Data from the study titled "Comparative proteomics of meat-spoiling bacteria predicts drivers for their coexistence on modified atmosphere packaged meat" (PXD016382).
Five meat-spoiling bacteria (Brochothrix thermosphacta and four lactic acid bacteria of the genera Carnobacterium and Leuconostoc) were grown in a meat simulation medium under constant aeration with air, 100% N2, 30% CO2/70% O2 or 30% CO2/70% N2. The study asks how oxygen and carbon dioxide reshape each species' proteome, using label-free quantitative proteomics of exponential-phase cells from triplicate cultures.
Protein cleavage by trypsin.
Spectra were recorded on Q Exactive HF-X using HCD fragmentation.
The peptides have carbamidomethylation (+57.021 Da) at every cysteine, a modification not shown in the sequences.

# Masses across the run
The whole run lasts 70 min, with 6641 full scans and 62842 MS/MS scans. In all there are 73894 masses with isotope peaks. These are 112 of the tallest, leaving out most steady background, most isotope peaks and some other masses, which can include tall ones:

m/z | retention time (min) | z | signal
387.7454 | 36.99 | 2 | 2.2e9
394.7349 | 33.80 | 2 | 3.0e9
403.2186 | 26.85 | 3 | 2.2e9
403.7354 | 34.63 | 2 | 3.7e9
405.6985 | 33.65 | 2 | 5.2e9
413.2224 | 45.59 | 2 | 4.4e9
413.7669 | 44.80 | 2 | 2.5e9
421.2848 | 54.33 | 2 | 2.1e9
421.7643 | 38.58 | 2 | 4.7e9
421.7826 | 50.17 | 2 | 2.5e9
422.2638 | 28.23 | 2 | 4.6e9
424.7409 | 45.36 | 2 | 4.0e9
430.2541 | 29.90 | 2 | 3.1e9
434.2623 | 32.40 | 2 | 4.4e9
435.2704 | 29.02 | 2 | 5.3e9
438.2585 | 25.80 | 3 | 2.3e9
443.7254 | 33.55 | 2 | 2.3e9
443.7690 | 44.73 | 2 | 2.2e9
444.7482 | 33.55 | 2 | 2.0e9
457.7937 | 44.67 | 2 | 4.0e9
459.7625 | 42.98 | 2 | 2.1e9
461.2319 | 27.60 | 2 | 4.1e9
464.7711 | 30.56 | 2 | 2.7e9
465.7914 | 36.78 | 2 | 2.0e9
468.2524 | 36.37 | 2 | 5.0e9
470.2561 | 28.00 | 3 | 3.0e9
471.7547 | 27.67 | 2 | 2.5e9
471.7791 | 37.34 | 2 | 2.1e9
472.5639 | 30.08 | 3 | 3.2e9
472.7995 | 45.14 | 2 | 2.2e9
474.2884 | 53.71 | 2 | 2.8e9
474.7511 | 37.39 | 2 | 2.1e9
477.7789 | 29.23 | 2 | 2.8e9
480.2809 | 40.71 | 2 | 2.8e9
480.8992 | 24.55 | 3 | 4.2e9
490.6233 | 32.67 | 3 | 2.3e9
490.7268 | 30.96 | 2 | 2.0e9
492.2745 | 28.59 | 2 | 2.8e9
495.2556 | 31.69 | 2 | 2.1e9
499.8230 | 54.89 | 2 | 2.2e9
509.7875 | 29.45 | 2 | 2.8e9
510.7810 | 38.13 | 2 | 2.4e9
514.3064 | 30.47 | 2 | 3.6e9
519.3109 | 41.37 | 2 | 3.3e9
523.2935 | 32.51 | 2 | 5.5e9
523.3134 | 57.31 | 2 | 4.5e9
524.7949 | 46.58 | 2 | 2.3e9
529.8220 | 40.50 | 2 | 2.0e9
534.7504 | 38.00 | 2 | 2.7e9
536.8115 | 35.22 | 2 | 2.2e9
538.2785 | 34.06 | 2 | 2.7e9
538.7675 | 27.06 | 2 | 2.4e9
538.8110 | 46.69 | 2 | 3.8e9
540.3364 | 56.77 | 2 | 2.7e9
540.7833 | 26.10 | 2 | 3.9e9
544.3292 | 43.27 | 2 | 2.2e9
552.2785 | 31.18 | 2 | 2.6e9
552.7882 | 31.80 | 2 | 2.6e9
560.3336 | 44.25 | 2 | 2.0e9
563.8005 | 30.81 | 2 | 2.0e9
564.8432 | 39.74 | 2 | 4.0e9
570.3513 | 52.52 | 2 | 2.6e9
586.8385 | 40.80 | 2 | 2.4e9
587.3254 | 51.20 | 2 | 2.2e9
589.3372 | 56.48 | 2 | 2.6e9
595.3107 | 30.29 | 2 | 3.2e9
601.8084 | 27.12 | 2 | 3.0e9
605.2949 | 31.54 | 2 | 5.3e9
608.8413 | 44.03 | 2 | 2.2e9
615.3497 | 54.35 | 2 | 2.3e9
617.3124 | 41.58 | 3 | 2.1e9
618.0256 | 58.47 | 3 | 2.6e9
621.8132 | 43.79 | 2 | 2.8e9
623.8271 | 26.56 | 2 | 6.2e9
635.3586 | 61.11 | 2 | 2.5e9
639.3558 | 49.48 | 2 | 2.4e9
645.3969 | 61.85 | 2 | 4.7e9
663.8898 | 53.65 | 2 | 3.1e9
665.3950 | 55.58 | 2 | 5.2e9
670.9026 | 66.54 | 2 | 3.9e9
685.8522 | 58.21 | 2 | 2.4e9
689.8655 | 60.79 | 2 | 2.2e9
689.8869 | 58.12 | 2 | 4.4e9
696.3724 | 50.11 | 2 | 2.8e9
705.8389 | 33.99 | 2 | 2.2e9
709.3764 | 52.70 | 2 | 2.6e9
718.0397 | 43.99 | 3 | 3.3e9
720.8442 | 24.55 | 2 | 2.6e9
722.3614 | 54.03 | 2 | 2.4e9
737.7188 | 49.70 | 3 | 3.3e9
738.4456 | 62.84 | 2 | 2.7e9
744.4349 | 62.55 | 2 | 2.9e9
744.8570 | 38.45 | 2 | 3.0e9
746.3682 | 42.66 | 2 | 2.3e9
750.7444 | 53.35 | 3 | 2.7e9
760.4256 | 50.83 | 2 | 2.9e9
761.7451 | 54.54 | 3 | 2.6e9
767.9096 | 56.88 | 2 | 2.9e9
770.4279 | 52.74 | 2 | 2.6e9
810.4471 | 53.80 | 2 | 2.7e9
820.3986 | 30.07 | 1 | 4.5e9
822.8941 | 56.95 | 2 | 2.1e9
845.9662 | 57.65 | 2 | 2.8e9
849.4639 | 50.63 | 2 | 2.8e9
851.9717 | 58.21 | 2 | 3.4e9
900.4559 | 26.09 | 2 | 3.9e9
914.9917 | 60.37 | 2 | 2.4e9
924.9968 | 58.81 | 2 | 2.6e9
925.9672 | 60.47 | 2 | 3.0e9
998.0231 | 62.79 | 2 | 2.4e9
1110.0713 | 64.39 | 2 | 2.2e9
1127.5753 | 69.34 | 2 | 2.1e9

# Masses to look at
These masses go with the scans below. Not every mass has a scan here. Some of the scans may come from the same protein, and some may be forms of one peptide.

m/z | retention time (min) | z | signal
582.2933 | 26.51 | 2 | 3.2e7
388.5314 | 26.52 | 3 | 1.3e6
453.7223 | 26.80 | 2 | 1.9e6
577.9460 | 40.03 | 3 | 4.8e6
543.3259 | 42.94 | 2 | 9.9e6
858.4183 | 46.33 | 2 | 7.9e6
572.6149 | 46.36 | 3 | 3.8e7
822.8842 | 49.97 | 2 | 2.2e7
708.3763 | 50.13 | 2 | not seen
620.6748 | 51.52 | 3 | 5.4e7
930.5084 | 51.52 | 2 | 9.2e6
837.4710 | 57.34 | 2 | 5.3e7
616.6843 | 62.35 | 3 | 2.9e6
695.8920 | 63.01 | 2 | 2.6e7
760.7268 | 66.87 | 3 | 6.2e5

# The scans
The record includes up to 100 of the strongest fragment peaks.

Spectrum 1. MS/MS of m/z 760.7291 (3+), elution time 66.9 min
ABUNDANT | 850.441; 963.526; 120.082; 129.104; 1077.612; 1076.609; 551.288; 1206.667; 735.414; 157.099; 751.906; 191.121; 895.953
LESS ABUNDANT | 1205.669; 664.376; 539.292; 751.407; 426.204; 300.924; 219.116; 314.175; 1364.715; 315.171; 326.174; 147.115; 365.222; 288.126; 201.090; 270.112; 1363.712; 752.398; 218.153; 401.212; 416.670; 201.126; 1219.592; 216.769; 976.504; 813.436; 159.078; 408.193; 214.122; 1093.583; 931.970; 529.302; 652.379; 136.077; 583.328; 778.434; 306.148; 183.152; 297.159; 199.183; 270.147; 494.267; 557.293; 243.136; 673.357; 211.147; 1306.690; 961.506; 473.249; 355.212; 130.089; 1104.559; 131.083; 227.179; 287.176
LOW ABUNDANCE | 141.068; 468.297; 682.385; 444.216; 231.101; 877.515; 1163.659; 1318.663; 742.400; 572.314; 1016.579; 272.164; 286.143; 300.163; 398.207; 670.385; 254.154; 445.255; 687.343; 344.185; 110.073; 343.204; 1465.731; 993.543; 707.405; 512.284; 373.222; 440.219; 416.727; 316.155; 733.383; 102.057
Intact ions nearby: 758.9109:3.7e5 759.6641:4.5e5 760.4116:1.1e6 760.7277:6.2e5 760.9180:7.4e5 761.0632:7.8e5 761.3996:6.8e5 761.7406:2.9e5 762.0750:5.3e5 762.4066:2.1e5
First choice: FASLAPLDFVDQYMVDLHAK
Certainty: 99%
Not ruled out: none found
Source protein: Riboflavin biosynthesis protein (ribF, A0AAW9JS48)
Fragment annotation:
- 110.073: Imm-H
- 120.082: Imm-F
- 129.104: y1-H2O
- 130.089: y1-NH3
- 136.077: Imm-Y
- 147.115: y1
- 191.121: a2
- 201.126: y2-NH3
- 218.153: y2
- 219.116: b2
- 254.154: int(ASL-H2O)
- 272.164: int(ASL)
- 306.148: b3
- 326.174: int(PLD)
- 343.204: int(ASLA)
- 355.212: y3
- 468.297: y4
- 572.314: int(PLDFV)
- 583.328: y5
- 687.343: int(PLDFVD)
- 813.436: y7
- 895.953: y15^2+
- 976.504: y8
- 1104.559: y9
- 1219.592: y10
- 1318.663: y11
- 1465.731: y12

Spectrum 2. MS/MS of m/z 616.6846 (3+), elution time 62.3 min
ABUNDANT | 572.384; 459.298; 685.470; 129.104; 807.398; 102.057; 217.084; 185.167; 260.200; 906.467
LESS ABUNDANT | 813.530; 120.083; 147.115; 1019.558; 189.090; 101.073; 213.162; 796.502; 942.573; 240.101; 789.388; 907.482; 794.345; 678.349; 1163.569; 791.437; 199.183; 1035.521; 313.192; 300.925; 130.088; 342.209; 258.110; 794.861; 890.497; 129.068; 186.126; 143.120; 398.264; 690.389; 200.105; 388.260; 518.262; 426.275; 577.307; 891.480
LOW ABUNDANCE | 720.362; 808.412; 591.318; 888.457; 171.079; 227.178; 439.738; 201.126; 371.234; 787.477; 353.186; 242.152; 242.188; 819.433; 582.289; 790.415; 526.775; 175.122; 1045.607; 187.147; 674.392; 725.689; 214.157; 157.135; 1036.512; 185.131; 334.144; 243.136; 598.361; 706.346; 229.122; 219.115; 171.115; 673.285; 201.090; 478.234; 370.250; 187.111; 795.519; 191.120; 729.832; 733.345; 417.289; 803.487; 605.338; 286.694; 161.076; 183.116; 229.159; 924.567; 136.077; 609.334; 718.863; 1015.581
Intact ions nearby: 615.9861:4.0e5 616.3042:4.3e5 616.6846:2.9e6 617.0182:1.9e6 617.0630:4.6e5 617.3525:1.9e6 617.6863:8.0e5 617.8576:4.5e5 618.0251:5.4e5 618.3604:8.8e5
First choice: SELKFDSVEQLIAQLK
Certainty: 99%
Not ruled out: none found
Source protein: Riboflavin biosynthesis protein (ribF, A0AAW9JS48)
Fragment annotation:
- 101.073: Imm-Q
- 102.057: Imm-E
- 120.083: Imm-F
- 129.104: y1-H2O
- 130.088: y1-NH3
- 147.115: y1
- 157.135: int(IA-CO)
- 185.131: int(IA)
- 187.111: int(SV)
- 189.090: a2
- 199.183: int(LI-CO)
- 200.105: int(AQ)
- 201.126: int(VE-CO)
- 214.157: int(QL-CO)
- 217.084: b2
- 227.178: int(LI)
- 229.122: int(VE)
- 240.101: int(EQ-H2O)
- 242.152: int(QL)
- 242.188: y2-H2O
- 243.136: int(EL)
- 258.110: int(EQ)
- 260.200: y2
- 286.694: y5^2+
- 313.192: int(IAQ)
- 370.250: y3-H2O
- 371.234: y3-NH3
- 388.260: y3
- 426.275: int(QLIA)
- 459.298: y4
- 478.234: int(KFDS)
- 518.262: b9^2+
- 572.384: y5
- 582.289: b10^2+
- 605.338: b5
- 685.470: y6
- 720.362: b6
- 789.388: b7-H2O
- 796.502: y7-NH3
- 807.398: b7
- 813.530: y7
- 888.457: b8-H2O
- 906.467: b8
- 924.567: y8-H2O
- 942.573: y8
- 1035.521: b9
- 1163.569: b10

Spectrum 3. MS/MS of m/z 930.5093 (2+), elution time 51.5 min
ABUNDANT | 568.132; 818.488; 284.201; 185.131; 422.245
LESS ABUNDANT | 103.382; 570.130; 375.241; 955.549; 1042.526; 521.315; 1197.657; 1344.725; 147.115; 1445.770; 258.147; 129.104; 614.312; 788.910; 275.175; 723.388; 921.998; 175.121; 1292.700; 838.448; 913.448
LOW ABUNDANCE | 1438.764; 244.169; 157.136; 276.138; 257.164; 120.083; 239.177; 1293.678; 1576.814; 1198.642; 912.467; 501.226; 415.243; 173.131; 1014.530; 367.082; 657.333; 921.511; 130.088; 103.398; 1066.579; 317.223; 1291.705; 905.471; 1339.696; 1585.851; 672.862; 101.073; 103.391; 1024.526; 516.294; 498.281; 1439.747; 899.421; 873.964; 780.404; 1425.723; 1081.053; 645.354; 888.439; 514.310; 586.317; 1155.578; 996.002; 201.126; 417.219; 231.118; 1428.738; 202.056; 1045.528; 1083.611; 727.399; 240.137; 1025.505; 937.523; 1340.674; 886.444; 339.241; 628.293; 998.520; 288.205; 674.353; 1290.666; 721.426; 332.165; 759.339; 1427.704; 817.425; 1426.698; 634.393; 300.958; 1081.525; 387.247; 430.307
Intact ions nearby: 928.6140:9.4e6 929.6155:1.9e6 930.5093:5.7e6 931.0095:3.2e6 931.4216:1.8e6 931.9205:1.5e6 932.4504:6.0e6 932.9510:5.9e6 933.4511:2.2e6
First choice: LAVMTFNQHPSIVFQK
Certainty: 99%
Not ruled out: none found
Source protein: Riboflavin biosynthesis protein (ribF, A0AAW9JS48)
Fragment annotation:
- 101.073: Imm-Q
- 120.083: Imm-F
- 129.104: y1-H2O
- 130.088: y1-NH3
- 147.115: y1
- 157.136: a2
- 173.131: int(SI-CO)
- 185.131: b2
- 201.126: int(SI)
- 231.118: int(VM)
- 257.164: y2-H2O
- 258.147: y2-NH3
- 275.175: y2
- 276.138: int(FQ)
- 284.201: b3
- 387.247: a4
- 415.243: b4
- 422.245: y3
- 498.281: b5-H2O
- 516.294: b5
- 521.315: y4
- 645.354: b6-H2O
- 672.862: y11^2+
- 721.426: y6
- 723.388: y12^2+
- 780.404: y13-NH3^2+
- 788.910: y13^2+
- 818.488: y7
- 838.448: y14^2+
- 873.964: y15^2+
- 888.439: b8-NH3
- 905.471: b8
- 921.511: p-H2O^2+
- 921.998: p-NH3^2+
- 955.549: y8
- 1014.530: a9
- 1024.526: b9-H2O
- 1025.505: b9-NH3
- 1042.526: b9
- 1066.579: y9-NH3
- 1083.611: y9
- 1197.657: y10
- 1339.696: b12
- 1344.725: y11
- 1428.738: y12-NH3
- 1438.764: b13
- 1445.770: y12
- 1576.814: y13
- 1585.851: b14

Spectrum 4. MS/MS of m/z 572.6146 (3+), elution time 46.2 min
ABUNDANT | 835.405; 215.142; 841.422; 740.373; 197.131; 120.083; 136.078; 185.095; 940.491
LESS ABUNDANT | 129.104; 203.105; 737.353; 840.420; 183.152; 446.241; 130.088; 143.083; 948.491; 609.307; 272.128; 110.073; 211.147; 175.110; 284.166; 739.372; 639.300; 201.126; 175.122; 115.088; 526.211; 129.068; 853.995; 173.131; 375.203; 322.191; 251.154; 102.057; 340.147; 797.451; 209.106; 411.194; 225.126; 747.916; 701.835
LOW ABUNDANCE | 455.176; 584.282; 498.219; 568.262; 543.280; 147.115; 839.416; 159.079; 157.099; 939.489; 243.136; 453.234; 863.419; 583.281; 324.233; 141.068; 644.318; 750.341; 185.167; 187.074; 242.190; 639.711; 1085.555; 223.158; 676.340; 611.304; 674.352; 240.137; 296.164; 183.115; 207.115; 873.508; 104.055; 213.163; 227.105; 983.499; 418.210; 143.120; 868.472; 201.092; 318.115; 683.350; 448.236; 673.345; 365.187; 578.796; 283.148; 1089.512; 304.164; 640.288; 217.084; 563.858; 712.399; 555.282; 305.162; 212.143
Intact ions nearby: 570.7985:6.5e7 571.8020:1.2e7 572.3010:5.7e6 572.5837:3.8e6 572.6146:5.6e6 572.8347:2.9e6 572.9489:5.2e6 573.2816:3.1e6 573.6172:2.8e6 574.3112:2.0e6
First choice: EIADMAHLPEYAAER
Certainty: 99%
Not ruled out: none found
Source protein: Riboflavin biosynthesis protein (ribF, A0AAW9JS48)
Fragment annotation:
- 102.057: a1
- 104.055: Imm-M
- 110.073: Imm-H
- 136.078: Imm-Y
- 175.122: y1
- 215.142: a2
- 225.126: b2-H2O
- 243.136: b2
- 272.128: int(AAE)
- 296.164: b3-H2O
- 304.164: y2
- 318.115: int(ADM)
- 322.191: int(AHL)
- 340.147: int(MAH)
- 375.203: y3
- 411.194: b4-H2O
- 418.210: y7^2+
- 446.241: y4
- 453.234: int(MAHL)
- 455.176: int(DMAH)
- 543.280: y9^2+
- 578.796: y10^2+
- 609.307: y5
- 644.318: y11^2+
- 701.835: y12^2+
- 737.353: y13^2+
- 750.341: b7-H2O
- 835.405: y7
- 863.419: b8-H2O
- 948.491: y8
- 1085.555: y9
- 1089.512: b10-H2O

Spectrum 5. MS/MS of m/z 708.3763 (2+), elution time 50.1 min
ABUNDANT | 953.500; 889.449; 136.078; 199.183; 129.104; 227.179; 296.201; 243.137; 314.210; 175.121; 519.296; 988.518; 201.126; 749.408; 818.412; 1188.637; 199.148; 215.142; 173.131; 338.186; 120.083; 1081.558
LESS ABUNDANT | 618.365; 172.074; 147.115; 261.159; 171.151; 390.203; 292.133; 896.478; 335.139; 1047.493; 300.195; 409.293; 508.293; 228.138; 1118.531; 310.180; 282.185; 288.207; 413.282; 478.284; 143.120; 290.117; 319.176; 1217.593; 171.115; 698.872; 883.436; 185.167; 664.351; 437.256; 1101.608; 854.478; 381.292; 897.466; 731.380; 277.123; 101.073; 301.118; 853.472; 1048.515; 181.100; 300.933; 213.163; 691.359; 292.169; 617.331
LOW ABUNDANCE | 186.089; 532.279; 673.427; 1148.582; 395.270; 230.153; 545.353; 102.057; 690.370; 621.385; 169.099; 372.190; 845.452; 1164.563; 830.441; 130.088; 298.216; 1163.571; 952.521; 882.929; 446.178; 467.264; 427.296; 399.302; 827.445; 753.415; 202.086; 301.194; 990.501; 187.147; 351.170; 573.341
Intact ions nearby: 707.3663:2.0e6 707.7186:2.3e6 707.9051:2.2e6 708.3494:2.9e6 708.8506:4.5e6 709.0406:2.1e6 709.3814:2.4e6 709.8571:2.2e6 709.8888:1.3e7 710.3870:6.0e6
First choice: VVVAGFDYTYGPK
Certainty: 90%
Not ruled out: none found
Source protein: Riboflavin biosynthesis protein (ribF, A0AAW9JS48)
Fragment annotation:
- 120.083: Imm-F
- 129.104: y1-H2O
- 130.088: y1-NH3
- 136.078: Imm-Y
- 147.115: y1
- 171.151: a2
- 199.148: b2
- 298.216: b3
- 301.194: y3
- 545.353: a6
- 573.341: b6
- 1047.493: y9
- 1118.531: y10
- 1217.593: y11
Probably co-isolated: LLSLVASNNIEGGK (2+, m/z 707.91): b2 227.179, y3 261.159, b3 314.210, y4 390.203, b4 427.296, y6 617.331, y7 731.380, y8 818.412, y9 889.449, y10 988.518, y11 1101.608, y12 1188.637

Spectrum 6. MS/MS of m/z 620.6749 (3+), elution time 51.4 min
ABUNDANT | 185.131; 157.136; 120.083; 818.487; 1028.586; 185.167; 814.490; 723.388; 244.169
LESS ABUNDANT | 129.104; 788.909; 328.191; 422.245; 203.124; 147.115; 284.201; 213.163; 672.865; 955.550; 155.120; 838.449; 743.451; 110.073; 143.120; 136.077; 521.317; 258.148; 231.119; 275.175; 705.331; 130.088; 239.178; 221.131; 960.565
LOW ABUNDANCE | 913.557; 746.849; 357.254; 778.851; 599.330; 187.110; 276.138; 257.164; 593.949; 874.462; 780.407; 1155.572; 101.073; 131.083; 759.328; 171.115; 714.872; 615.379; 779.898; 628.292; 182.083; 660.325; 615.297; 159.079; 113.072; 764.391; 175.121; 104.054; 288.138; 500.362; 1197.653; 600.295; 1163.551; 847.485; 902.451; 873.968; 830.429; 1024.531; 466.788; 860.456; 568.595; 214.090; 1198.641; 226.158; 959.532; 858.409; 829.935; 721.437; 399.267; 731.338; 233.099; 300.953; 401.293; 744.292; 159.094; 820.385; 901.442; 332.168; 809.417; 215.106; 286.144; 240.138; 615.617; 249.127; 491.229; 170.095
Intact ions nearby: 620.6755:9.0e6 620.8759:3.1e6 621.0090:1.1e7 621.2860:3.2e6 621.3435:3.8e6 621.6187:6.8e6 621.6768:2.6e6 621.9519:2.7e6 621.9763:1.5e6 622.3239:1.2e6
Same neutral mass as scan 3, in a different charge state and at about the same time. Recurring here: scan 3's y7, y8, y10, y11^2+, y12^2+, y13^2+, y14^2+ and y15^2+.
First choice: LAVMTFNQHPSIVFQK
Certainty: 99%
Not ruled out: none found
Source protein: Riboflavin biosynthesis protein (ribF, A0AAW9JS48)
Fragment annotation:
- 101.073: Imm-Q
- 104.054: Imm-M
- 110.073: Imm-H
- 120.083: Imm-F
- 129.104: y1-H2O
- 130.088: y1-NH3
- 143.120: int(AV-CO)
- 147.115: y1
- 157.136: a2
- 171.115: int(AV)
- 185.131: b2
- 203.124: int(VM-CO)
- 221.131: int(TF-CO)
- 231.119: int(VM)
- 233.099: int(MT)
- 249.127: int(TF)
- 257.164: y2-H2O
- 258.148: y2-NH3
- 275.175: y2
- 276.138: int(FQ)
- 284.201: b3
- 332.168: int(VMT)
- 422.245: y3
- 491.229: int(TFNQ)
- 521.317: y4
- 599.330: y10^2+
- 672.865: y11^2+
- 714.872: y12-NH3^2+
- 721.437: y6
- 723.388: y12^2+
- 779.898: y13-H2O^2+
- 788.909: y13^2+
- 818.487: y7
- 829.935: y14-NH3^2+
- 838.449: y14^2+
- 873.968: y15^2+
- 874.462: y15^2+ isotope
- 955.550: y8
- 1197.653: y10
Probably co-isolated: LVDVAQDVIIR (2+, m/z 620.88): y1 175.121, b2 213.163, b3 328.191, y3 401.293, y4 500.362, y6 743.451, y7 814.490, y8 913.557, y9 1028.586

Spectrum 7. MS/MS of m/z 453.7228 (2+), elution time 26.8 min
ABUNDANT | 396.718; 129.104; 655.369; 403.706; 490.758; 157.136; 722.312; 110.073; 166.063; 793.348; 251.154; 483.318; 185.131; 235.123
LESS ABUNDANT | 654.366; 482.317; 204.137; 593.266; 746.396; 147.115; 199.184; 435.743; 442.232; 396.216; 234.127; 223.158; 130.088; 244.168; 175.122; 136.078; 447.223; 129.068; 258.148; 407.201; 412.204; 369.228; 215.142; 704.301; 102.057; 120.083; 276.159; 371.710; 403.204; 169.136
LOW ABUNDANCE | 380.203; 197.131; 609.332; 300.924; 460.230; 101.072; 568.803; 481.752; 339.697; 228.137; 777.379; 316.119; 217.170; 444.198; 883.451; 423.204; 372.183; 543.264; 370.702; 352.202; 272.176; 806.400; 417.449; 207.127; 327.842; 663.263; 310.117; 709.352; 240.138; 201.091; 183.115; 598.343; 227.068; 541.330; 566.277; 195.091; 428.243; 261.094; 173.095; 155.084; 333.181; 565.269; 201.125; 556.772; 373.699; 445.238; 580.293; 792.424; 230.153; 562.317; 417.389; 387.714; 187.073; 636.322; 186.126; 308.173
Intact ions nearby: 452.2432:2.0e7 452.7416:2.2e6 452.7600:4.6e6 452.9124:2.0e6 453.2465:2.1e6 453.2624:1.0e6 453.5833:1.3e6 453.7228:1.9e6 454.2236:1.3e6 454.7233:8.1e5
First choice: LAEGEMEK
Certainty: 99%
Not ruled out: none found
Source protein: Riboflavin biosynthesis protein (ribF, A0AAW9JS48)
Fragment annotation:
- 102.057: Imm-E
- 129.104: y1-H2O
- 130.088: y1-NH3
- 147.115: y1
- 157.136: a2
- 185.131: b2
- 258.148: y2-H2O
- 276.159: y2
- 407.201: y3
- 593.266: y5
- 704.301: y6-H2O
- 722.312: y6
- 793.348: y7
Probably co-isolated: IHGDIPPR (2+, m/z 452.76): y1 175.122, b2 251.154, y2 272.176, y3 369.228, b4 423.204, y4 482.317, y6 654.366

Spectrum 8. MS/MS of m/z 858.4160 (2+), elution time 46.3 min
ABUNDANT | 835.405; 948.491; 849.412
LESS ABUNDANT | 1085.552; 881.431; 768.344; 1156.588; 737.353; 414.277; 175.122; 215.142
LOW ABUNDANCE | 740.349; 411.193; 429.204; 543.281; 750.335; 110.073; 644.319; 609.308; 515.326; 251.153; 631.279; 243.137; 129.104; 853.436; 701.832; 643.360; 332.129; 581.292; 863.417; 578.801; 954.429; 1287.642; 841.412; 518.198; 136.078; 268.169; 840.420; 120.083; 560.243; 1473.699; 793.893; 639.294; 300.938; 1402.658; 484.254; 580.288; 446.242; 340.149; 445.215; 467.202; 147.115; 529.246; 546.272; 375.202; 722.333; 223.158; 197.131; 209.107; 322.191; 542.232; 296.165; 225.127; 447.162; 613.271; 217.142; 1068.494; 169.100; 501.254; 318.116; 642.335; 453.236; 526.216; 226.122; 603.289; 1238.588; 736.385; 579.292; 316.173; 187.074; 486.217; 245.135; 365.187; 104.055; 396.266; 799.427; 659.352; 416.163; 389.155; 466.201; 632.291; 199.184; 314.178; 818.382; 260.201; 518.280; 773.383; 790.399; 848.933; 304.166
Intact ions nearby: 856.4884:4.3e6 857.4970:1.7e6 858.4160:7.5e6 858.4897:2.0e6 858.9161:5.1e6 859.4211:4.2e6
Same neutral mass as scan 4, in a different charge state and at about the same time. Shared peaks include that scan's y7, y8, y9, y9^2+, y10^2+, y11^2+, y12^2+ and y13^2+.
First choice: EIADMAHLPEYAAER
Certainty: 99%
Not ruled out: none found
Source protein: Riboflavin biosynthesis protein (ribF, A0AAW9JS48)
Fragment annotation:
- 104.055: Imm-M
- 110.073: Imm-H
- 136.078: Imm-Y
- 175.122: y1
- 187.074: int(AD)
- 209.107: int(AH)
- 215.142: a2
- 223.158: int(HL-CO)
- 225.127: b2-H2O
- 243.137: b2
- 251.153: int(HL)
- 296.165: b3-H2O
- 304.166: y2
- 314.178: b3
- 318.116: int(ADM)
- 322.191: int(AHL)
- 340.149: int(MAH)
- 375.202: y3
- 389.155: int(ADMA)
- 411.193: b4-H2O
- 429.204: b4
- 446.242: y4
- 453.236: int(MAHL)
- 542.232: b5-H2O
- 543.281: y9^2+
- 560.243: b5
- 578.801: y10^2+
- 603.289: a6
- 609.308: y5
- 613.271: b6-H2O
- 631.279: b6
- 644.319: y11^2+
- 701.832: y12^2+
- 737.353: y13^2+
- 740.349: a7
- 750.335: b7-H2O
- 768.344: b7
- 793.893: y14^2+
- 818.382: y7-NH3
- 835.405: y7
- 849.412: p-H2O^2+
- 853.436: a8
- 863.417: b8-H2O
- 881.431: b8
- 948.491: y8
- 1085.552: y9
- 1156.588: y10
- 1287.642: y11
- 1402.658: y12
- 1473.699: y13

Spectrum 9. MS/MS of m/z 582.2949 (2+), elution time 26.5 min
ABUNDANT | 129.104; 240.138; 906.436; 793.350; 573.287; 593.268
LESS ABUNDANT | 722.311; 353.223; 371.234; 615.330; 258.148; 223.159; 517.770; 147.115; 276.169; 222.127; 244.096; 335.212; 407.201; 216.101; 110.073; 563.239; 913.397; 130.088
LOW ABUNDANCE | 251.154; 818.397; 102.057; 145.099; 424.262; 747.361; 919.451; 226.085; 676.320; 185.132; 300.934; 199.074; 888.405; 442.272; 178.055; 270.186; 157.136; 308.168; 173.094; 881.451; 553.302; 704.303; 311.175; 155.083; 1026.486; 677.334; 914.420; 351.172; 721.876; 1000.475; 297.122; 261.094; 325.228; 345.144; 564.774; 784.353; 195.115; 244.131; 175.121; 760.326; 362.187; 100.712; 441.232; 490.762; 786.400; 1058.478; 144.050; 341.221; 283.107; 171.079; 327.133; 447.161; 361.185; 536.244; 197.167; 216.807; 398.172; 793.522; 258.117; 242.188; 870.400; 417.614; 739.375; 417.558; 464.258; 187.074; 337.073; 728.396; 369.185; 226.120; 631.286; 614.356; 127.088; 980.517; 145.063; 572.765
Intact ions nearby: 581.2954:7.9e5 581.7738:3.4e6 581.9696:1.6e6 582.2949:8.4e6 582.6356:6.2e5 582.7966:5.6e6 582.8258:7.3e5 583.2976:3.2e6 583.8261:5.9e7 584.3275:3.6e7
Relative to scan 7, the neutral mass is about 257.14 Da heavier. Recurring here: that scan's y1, y3, y5, y6 and y7. Moved by the same mass: scan 7's b2 to 442.272 (b4 here).
First choice: EKLAEGEMEK
Certainty: 99%
Not ruled out: none found
Source protein: Riboflavin biosynthesis protein (ribF, A0AAW9JS48)
Fragment annotation:
- 102.057: a1
- 129.104: y1-H2O
- 130.088: y1-NH3
- 147.115: y1
- 157.136: int(LA-CO)
- 185.132: int(LA)
- 187.074: int(EG)
- 240.138: b2-H2O
- 242.188: int(KL)
- 258.148: b2
- 261.094: int(EM)
- 353.223: b3-H2O
- 371.234: b3
- 407.201: y3
- 424.262: b4-H2O
- 442.272: b4
- 447.161: int(EGEM)
- 517.770: y9^2+
- 536.244: y4
- 553.302: b5-H2O
- 573.287: p-H2O^2+
- 593.268: y5
- 704.303: y6-H2O
- 722.311: y6
- 739.375: b7-H2O
- 793.350: y7
- 906.436: y8

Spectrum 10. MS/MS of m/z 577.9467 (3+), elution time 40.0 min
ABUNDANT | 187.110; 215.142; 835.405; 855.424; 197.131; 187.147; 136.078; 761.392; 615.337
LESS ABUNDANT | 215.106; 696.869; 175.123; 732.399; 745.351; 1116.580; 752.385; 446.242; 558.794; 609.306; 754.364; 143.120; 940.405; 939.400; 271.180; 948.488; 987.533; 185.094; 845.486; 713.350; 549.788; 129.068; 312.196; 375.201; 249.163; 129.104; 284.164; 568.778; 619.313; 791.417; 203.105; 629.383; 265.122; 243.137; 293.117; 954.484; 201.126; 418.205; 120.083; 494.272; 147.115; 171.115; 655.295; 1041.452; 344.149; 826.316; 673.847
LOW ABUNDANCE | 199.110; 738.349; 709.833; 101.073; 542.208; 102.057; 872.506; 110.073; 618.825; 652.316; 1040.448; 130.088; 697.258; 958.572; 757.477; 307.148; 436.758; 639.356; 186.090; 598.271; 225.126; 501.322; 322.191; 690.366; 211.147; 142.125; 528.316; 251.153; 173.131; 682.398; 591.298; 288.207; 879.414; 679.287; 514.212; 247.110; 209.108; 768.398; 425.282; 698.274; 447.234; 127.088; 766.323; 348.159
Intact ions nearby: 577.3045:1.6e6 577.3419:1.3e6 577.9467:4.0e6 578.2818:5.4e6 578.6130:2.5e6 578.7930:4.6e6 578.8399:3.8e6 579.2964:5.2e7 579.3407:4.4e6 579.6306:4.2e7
Against scan 4, the neutral mass is about 16.00 Da heavier. Recurring here: that scan's b2, y1, y3, y4, y5, y7, y7^2+ and y8. Shifted by that mass, divided by the ion's charge: scan 4's y11^2+ to 652.316, y12^2+ to 709.833, y13^2+ to 745.351.
First choice: EIADM(ox)AHLPEYAAER
Certainty: 99%
Not ruled out: none found
Source protein: Riboflavin biosynthesis protein (ribF, A0AAW9JS48)
Fragment annotation:
- 102.057: a1
- 110.073: Imm-H
- 136.078: Imm-Y
- 175.123: y1
- 215.142: a2
- 225.126: b2-H2O
- 243.137: b2
- 322.191: int(AHL)
- 375.201: y3
- 418.205: y7^2+
- 446.242: y4
- 591.298: y5-H2O
- 609.306: y5
- 652.316: y11^2+
- 709.833: y12^2+
- 713.350: y13-CH4SO^2+
- 738.349: y6
- 745.351: y13^2+
- 766.323: b7-H2O
- 835.405: y7
- 879.414: b8-H2O
- 948.488: y8
Probably co-isolated: TPLIISGQAEK (2+, m/z 578.84): y1 147.115, b2 199.110, b3 312.196, b4 425.282, y6 619.313, y7 732.399, y8 845.486, y9 958.572

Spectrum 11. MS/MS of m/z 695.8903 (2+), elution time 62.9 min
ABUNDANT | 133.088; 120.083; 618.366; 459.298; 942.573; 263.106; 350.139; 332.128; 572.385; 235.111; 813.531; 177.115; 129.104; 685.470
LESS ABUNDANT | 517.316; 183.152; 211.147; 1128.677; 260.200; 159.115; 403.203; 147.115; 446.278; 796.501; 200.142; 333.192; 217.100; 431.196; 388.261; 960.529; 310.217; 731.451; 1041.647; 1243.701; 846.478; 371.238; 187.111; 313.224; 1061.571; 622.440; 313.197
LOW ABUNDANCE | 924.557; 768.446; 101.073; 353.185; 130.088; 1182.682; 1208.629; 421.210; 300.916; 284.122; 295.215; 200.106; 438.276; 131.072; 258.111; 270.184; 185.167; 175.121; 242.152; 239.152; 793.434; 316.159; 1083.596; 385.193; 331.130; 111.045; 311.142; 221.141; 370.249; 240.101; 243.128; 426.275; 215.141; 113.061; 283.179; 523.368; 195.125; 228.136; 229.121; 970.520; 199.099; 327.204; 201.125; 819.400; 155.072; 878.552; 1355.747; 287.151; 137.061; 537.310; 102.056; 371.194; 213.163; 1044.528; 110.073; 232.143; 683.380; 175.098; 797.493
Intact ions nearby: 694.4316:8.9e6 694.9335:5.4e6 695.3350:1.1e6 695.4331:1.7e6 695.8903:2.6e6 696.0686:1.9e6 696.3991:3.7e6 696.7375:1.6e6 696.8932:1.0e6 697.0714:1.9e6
Against scan 2, the neutral mass is about 457.27 Da lighter. Shared peaks include that scan's y1, y2, y3, y4, y5, y6, y7 and y8. Shifted by that mass: scan 2's b7 to 350.139 (b3 here).
First choice: FDSVEQLIAQLK
Certainty: 99%
Not ruled out: none found
Source protein: Riboflavin biosynthesis protein (ribF, A0AAW9JS48)
Fragment annotation:
- 101.073: Imm-Q
- 102.056: Imm-E
- 120.083: Imm-F
- 129.104: y1-H2O
- 130.088: y1-NH3
- 147.115: y1
- 159.115: int(SV-CO)
- 187.111: int(SV)
- 200.106: int(AQ)
- 201.125: int(VE-CO)
- 229.121: int(VE)
- 235.111: a2
- 240.101: int(EQ-H2O)
- 242.152: int(QL)
- 258.111: int(EQ)
- 260.200: y2
- 263.106: b2
- 332.128: b3-H2O
- 350.139: b3
- 370.249: y3-H2O
- 371.238: y3-NH3
- 388.261: y3
- 426.275: int(QLIA)
- 431.196: b4-H2O
- 459.298: y4
- 572.385: y5
- 685.470: y6
- 796.501: y7-NH3
- 813.531: y7
- 819.400: b7
- 924.557: y8-H2O
- 942.573: y8
- 1041.647: y9
- 1128.677: y10
- 1243.701: y11
Probably co-isolated: AKLPIVQQFTNDITAITGR (3+, m/z 696.07): y1 175.121, b2 200.142, y2 232.143, y3 333.192, y4 446.278, y5 517.316, b5 523.368, y6 618.366, b6 622.440, y7 731.451, y8 846.478, b8 878.552, y9 960.529, y10 1061.571, b12 1355.747

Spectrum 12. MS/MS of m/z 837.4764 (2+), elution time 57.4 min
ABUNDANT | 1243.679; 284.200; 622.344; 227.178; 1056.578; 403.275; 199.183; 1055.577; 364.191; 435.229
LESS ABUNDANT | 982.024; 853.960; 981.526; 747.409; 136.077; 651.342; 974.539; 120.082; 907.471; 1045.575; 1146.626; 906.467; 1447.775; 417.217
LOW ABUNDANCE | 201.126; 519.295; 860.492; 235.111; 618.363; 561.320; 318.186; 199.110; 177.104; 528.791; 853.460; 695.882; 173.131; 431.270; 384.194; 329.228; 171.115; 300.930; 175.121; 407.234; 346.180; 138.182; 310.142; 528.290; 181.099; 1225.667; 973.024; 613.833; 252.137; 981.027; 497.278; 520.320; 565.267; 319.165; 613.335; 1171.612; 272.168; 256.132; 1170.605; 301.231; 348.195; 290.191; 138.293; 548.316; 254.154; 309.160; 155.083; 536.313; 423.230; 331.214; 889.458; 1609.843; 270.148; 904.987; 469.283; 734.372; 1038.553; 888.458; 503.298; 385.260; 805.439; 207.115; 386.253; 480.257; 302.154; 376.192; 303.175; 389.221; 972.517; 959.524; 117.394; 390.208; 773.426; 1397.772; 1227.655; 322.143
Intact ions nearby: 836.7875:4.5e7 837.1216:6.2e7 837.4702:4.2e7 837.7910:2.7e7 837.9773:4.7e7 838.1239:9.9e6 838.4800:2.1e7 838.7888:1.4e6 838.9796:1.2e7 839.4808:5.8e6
First choice: LLGFPTANIEVTSGVR
Certainty: 99%
Not ruled out: none found
Source protein: Riboflavin biosynthesis protein (ribF, A0AAW9JS48)
Fragment annotation:
- 120.082: Imm-F
- 171.115: int(LG)
- 173.131: int(VT-CO)
- 175.121: y1
- 181.099: int(PT-H2O)
- 199.110: int(PT)
- 199.183: a2
- 201.126: int(VT)
- 227.178: b2
- 252.137: int(PTA-H2O)
- 270.148: int(PTA)
- 284.200: b3
- 302.154: int(GFP)
- 318.186: int(LGF)
- 331.214: y3
- 346.180: int(FPT)
- 384.194: int(PTAN)
- 403.275: a4
- 417.217: int(FPTA)
- 431.270: b4
- 497.278: int(PTANI)
- 519.295: y5
- 613.335: y12-H2O^2+
- 613.833: y12-NH3^2+
- 618.363: y6
- 622.344: y12^2+
- 695.882: y13^2+
- 747.409: y7
- 860.492: y8
- 974.539: y9
- 1045.575: y10
- 1056.578: b10
- 1146.626: y11
- 1225.667: y12-H2O
- 1243.679: y12
- 1447.775: y14

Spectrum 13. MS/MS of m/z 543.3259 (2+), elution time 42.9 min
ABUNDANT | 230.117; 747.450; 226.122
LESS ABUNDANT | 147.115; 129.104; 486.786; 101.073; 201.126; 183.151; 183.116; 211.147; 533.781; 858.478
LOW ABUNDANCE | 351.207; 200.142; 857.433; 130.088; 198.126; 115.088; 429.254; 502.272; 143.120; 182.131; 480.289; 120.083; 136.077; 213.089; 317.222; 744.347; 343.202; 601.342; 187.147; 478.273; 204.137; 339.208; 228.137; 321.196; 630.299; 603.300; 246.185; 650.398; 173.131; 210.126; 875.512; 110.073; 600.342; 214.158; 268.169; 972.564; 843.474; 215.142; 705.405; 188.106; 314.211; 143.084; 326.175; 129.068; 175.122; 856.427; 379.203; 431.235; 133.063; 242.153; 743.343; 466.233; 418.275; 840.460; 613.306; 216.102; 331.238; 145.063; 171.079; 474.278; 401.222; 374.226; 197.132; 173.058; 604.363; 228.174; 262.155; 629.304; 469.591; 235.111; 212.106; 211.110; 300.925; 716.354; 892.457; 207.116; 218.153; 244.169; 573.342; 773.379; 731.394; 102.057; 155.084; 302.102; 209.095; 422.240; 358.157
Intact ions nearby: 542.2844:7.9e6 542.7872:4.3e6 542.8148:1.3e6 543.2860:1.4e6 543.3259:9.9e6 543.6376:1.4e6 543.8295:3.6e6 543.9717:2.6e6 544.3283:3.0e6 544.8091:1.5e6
First choice: LPQPGIYAVK
Certainty: 90%
Not ruled out: none found
Source protein: Riboflavin biosynthesis protein (ribF, A0AAW9JS48)
Fragment annotation:
- 101.073: Imm-Q
- 129.104: y1-H2O
- 130.088: y1-NH3
- 136.077: Imm-Y
- 147.115: y1
- 183.151: a2
- 211.147: b2
- 228.174: y2-H2O
- 246.185: y2
- 268.169: int(PGI)
- 317.222: y3
- 321.196: b3-H2O
- 339.208: b3
- 374.226: y7^2+
- 431.235: int(PGIY)
- 478.273: y9-NH3^2+
- 480.289: y4
- 486.786: y9^2+
- 502.272: int(PGIYA)
- 601.342: int(PGIYAV)
- 650.398: y6
- 747.450: y7
- 858.478: y8-NH3
- 875.512: y8
- 972.564: y9

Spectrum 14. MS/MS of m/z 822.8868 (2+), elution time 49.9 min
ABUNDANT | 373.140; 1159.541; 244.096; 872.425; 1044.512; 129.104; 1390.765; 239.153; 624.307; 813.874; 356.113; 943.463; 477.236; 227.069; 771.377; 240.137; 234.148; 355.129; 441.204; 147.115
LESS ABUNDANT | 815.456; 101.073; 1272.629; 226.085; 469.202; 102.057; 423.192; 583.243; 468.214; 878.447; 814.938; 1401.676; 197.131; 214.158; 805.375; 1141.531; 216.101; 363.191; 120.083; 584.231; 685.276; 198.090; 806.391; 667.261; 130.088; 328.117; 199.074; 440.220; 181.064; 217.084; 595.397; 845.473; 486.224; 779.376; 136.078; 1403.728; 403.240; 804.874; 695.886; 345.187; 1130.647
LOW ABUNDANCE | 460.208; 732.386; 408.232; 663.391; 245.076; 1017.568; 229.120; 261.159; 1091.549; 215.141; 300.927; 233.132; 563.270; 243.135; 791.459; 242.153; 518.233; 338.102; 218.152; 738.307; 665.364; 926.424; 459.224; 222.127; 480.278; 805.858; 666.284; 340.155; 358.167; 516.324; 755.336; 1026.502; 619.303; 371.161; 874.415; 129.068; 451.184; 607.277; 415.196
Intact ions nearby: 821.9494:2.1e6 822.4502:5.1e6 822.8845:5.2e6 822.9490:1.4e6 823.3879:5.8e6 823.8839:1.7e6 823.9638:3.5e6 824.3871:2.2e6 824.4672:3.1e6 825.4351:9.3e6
First choice: QDEIDTATFFNESK
Certainty: 99%
Not ruled out: none found
Source protein: Riboflavin biosynthesis protein (ribF, A0AAW9JS48)
Fragment annotation:
- 101.073: a1
- 102.057: Imm-E
- 120.083: Imm-F
- 129.104: y1-H2O
- 130.088: y1-NH3
- 147.115: y1
- 199.074: int(DT-H2O)
- 215.141: int(EI-CO)
- 216.101: a2
- 217.084: int(DT)
- 226.085: b2-H2O
- 227.069: b2-NH3
- 229.120: int(ID)
- 234.148: y2
- 243.135: int(EI)
- 244.096: b2
- 340.155: int(DEI-H2O)
- 355.129: b3-H2O
- 356.113: b3-NH3
- 358.167: int(DEI)
- 363.191: y3
- 373.140: b3
- 459.224: y4-H2O
- 460.208: y4-NH3
- 468.214: b4-H2O
- 469.202: b4-NH3
- 477.236: y4
- 486.224: b4
- 583.243: b5-H2O
- 584.231: b5-NH3
- 607.277: y5-NH3
- 624.307: y5
- 685.276: b6-NH3
- 755.336: b7-H2O
- 771.377: y6
- 813.874: p-H2O^2+
- 872.425: y7
- 943.463: y8
- 1026.502: y9-H2O
- 1044.512: y9
- 1141.531: y10-H2O
- 1159.541: y10
- 1272.629: y11
- 1401.676: y12

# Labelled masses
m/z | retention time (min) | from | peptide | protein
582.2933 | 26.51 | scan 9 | EKLAEGEMEK | ribF
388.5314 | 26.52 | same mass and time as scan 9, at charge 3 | EKLAEGEMEK | ribF
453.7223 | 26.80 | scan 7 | LAEGEMEK | ribF
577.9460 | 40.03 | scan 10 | EIADM(ox)AHLPEYAAER | ribF
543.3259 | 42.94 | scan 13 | LPQPGIYAVK | ribF
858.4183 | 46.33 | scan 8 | EIADMAHLPEYAAER | ribF
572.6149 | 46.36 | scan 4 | EIADMAHLPEYAAER | ribF
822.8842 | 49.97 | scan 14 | QDEIDTATFFNESK | ribF
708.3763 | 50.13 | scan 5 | VVVAGFDYTYGPK | ribF
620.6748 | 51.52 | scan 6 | LAVMTFNQHPSIVFQK | ribF
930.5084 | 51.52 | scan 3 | LAVMTFNQHPSIVFQK | ribF
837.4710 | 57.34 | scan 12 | LLGFPTANIEVTSGVR | ribF
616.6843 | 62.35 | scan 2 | SELKFDSVEQLIAQLK | ribF
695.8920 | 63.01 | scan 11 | FDSVEQLIAQLK | ribF
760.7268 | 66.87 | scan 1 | FASLAPLDFVDQYMVDLHAK | ribF

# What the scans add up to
- Scans 1, 2, 3, 4, 5, 6, 7, 8, 9, 10, 11, 12, 13 and 14: 11 peptides of Riboflavin biosynthesis protein (ribF, A0AAW9JS48). These scans cover residues 52-67, 103-150, 173-182, 206-231 and 285-314 of its 314 residues.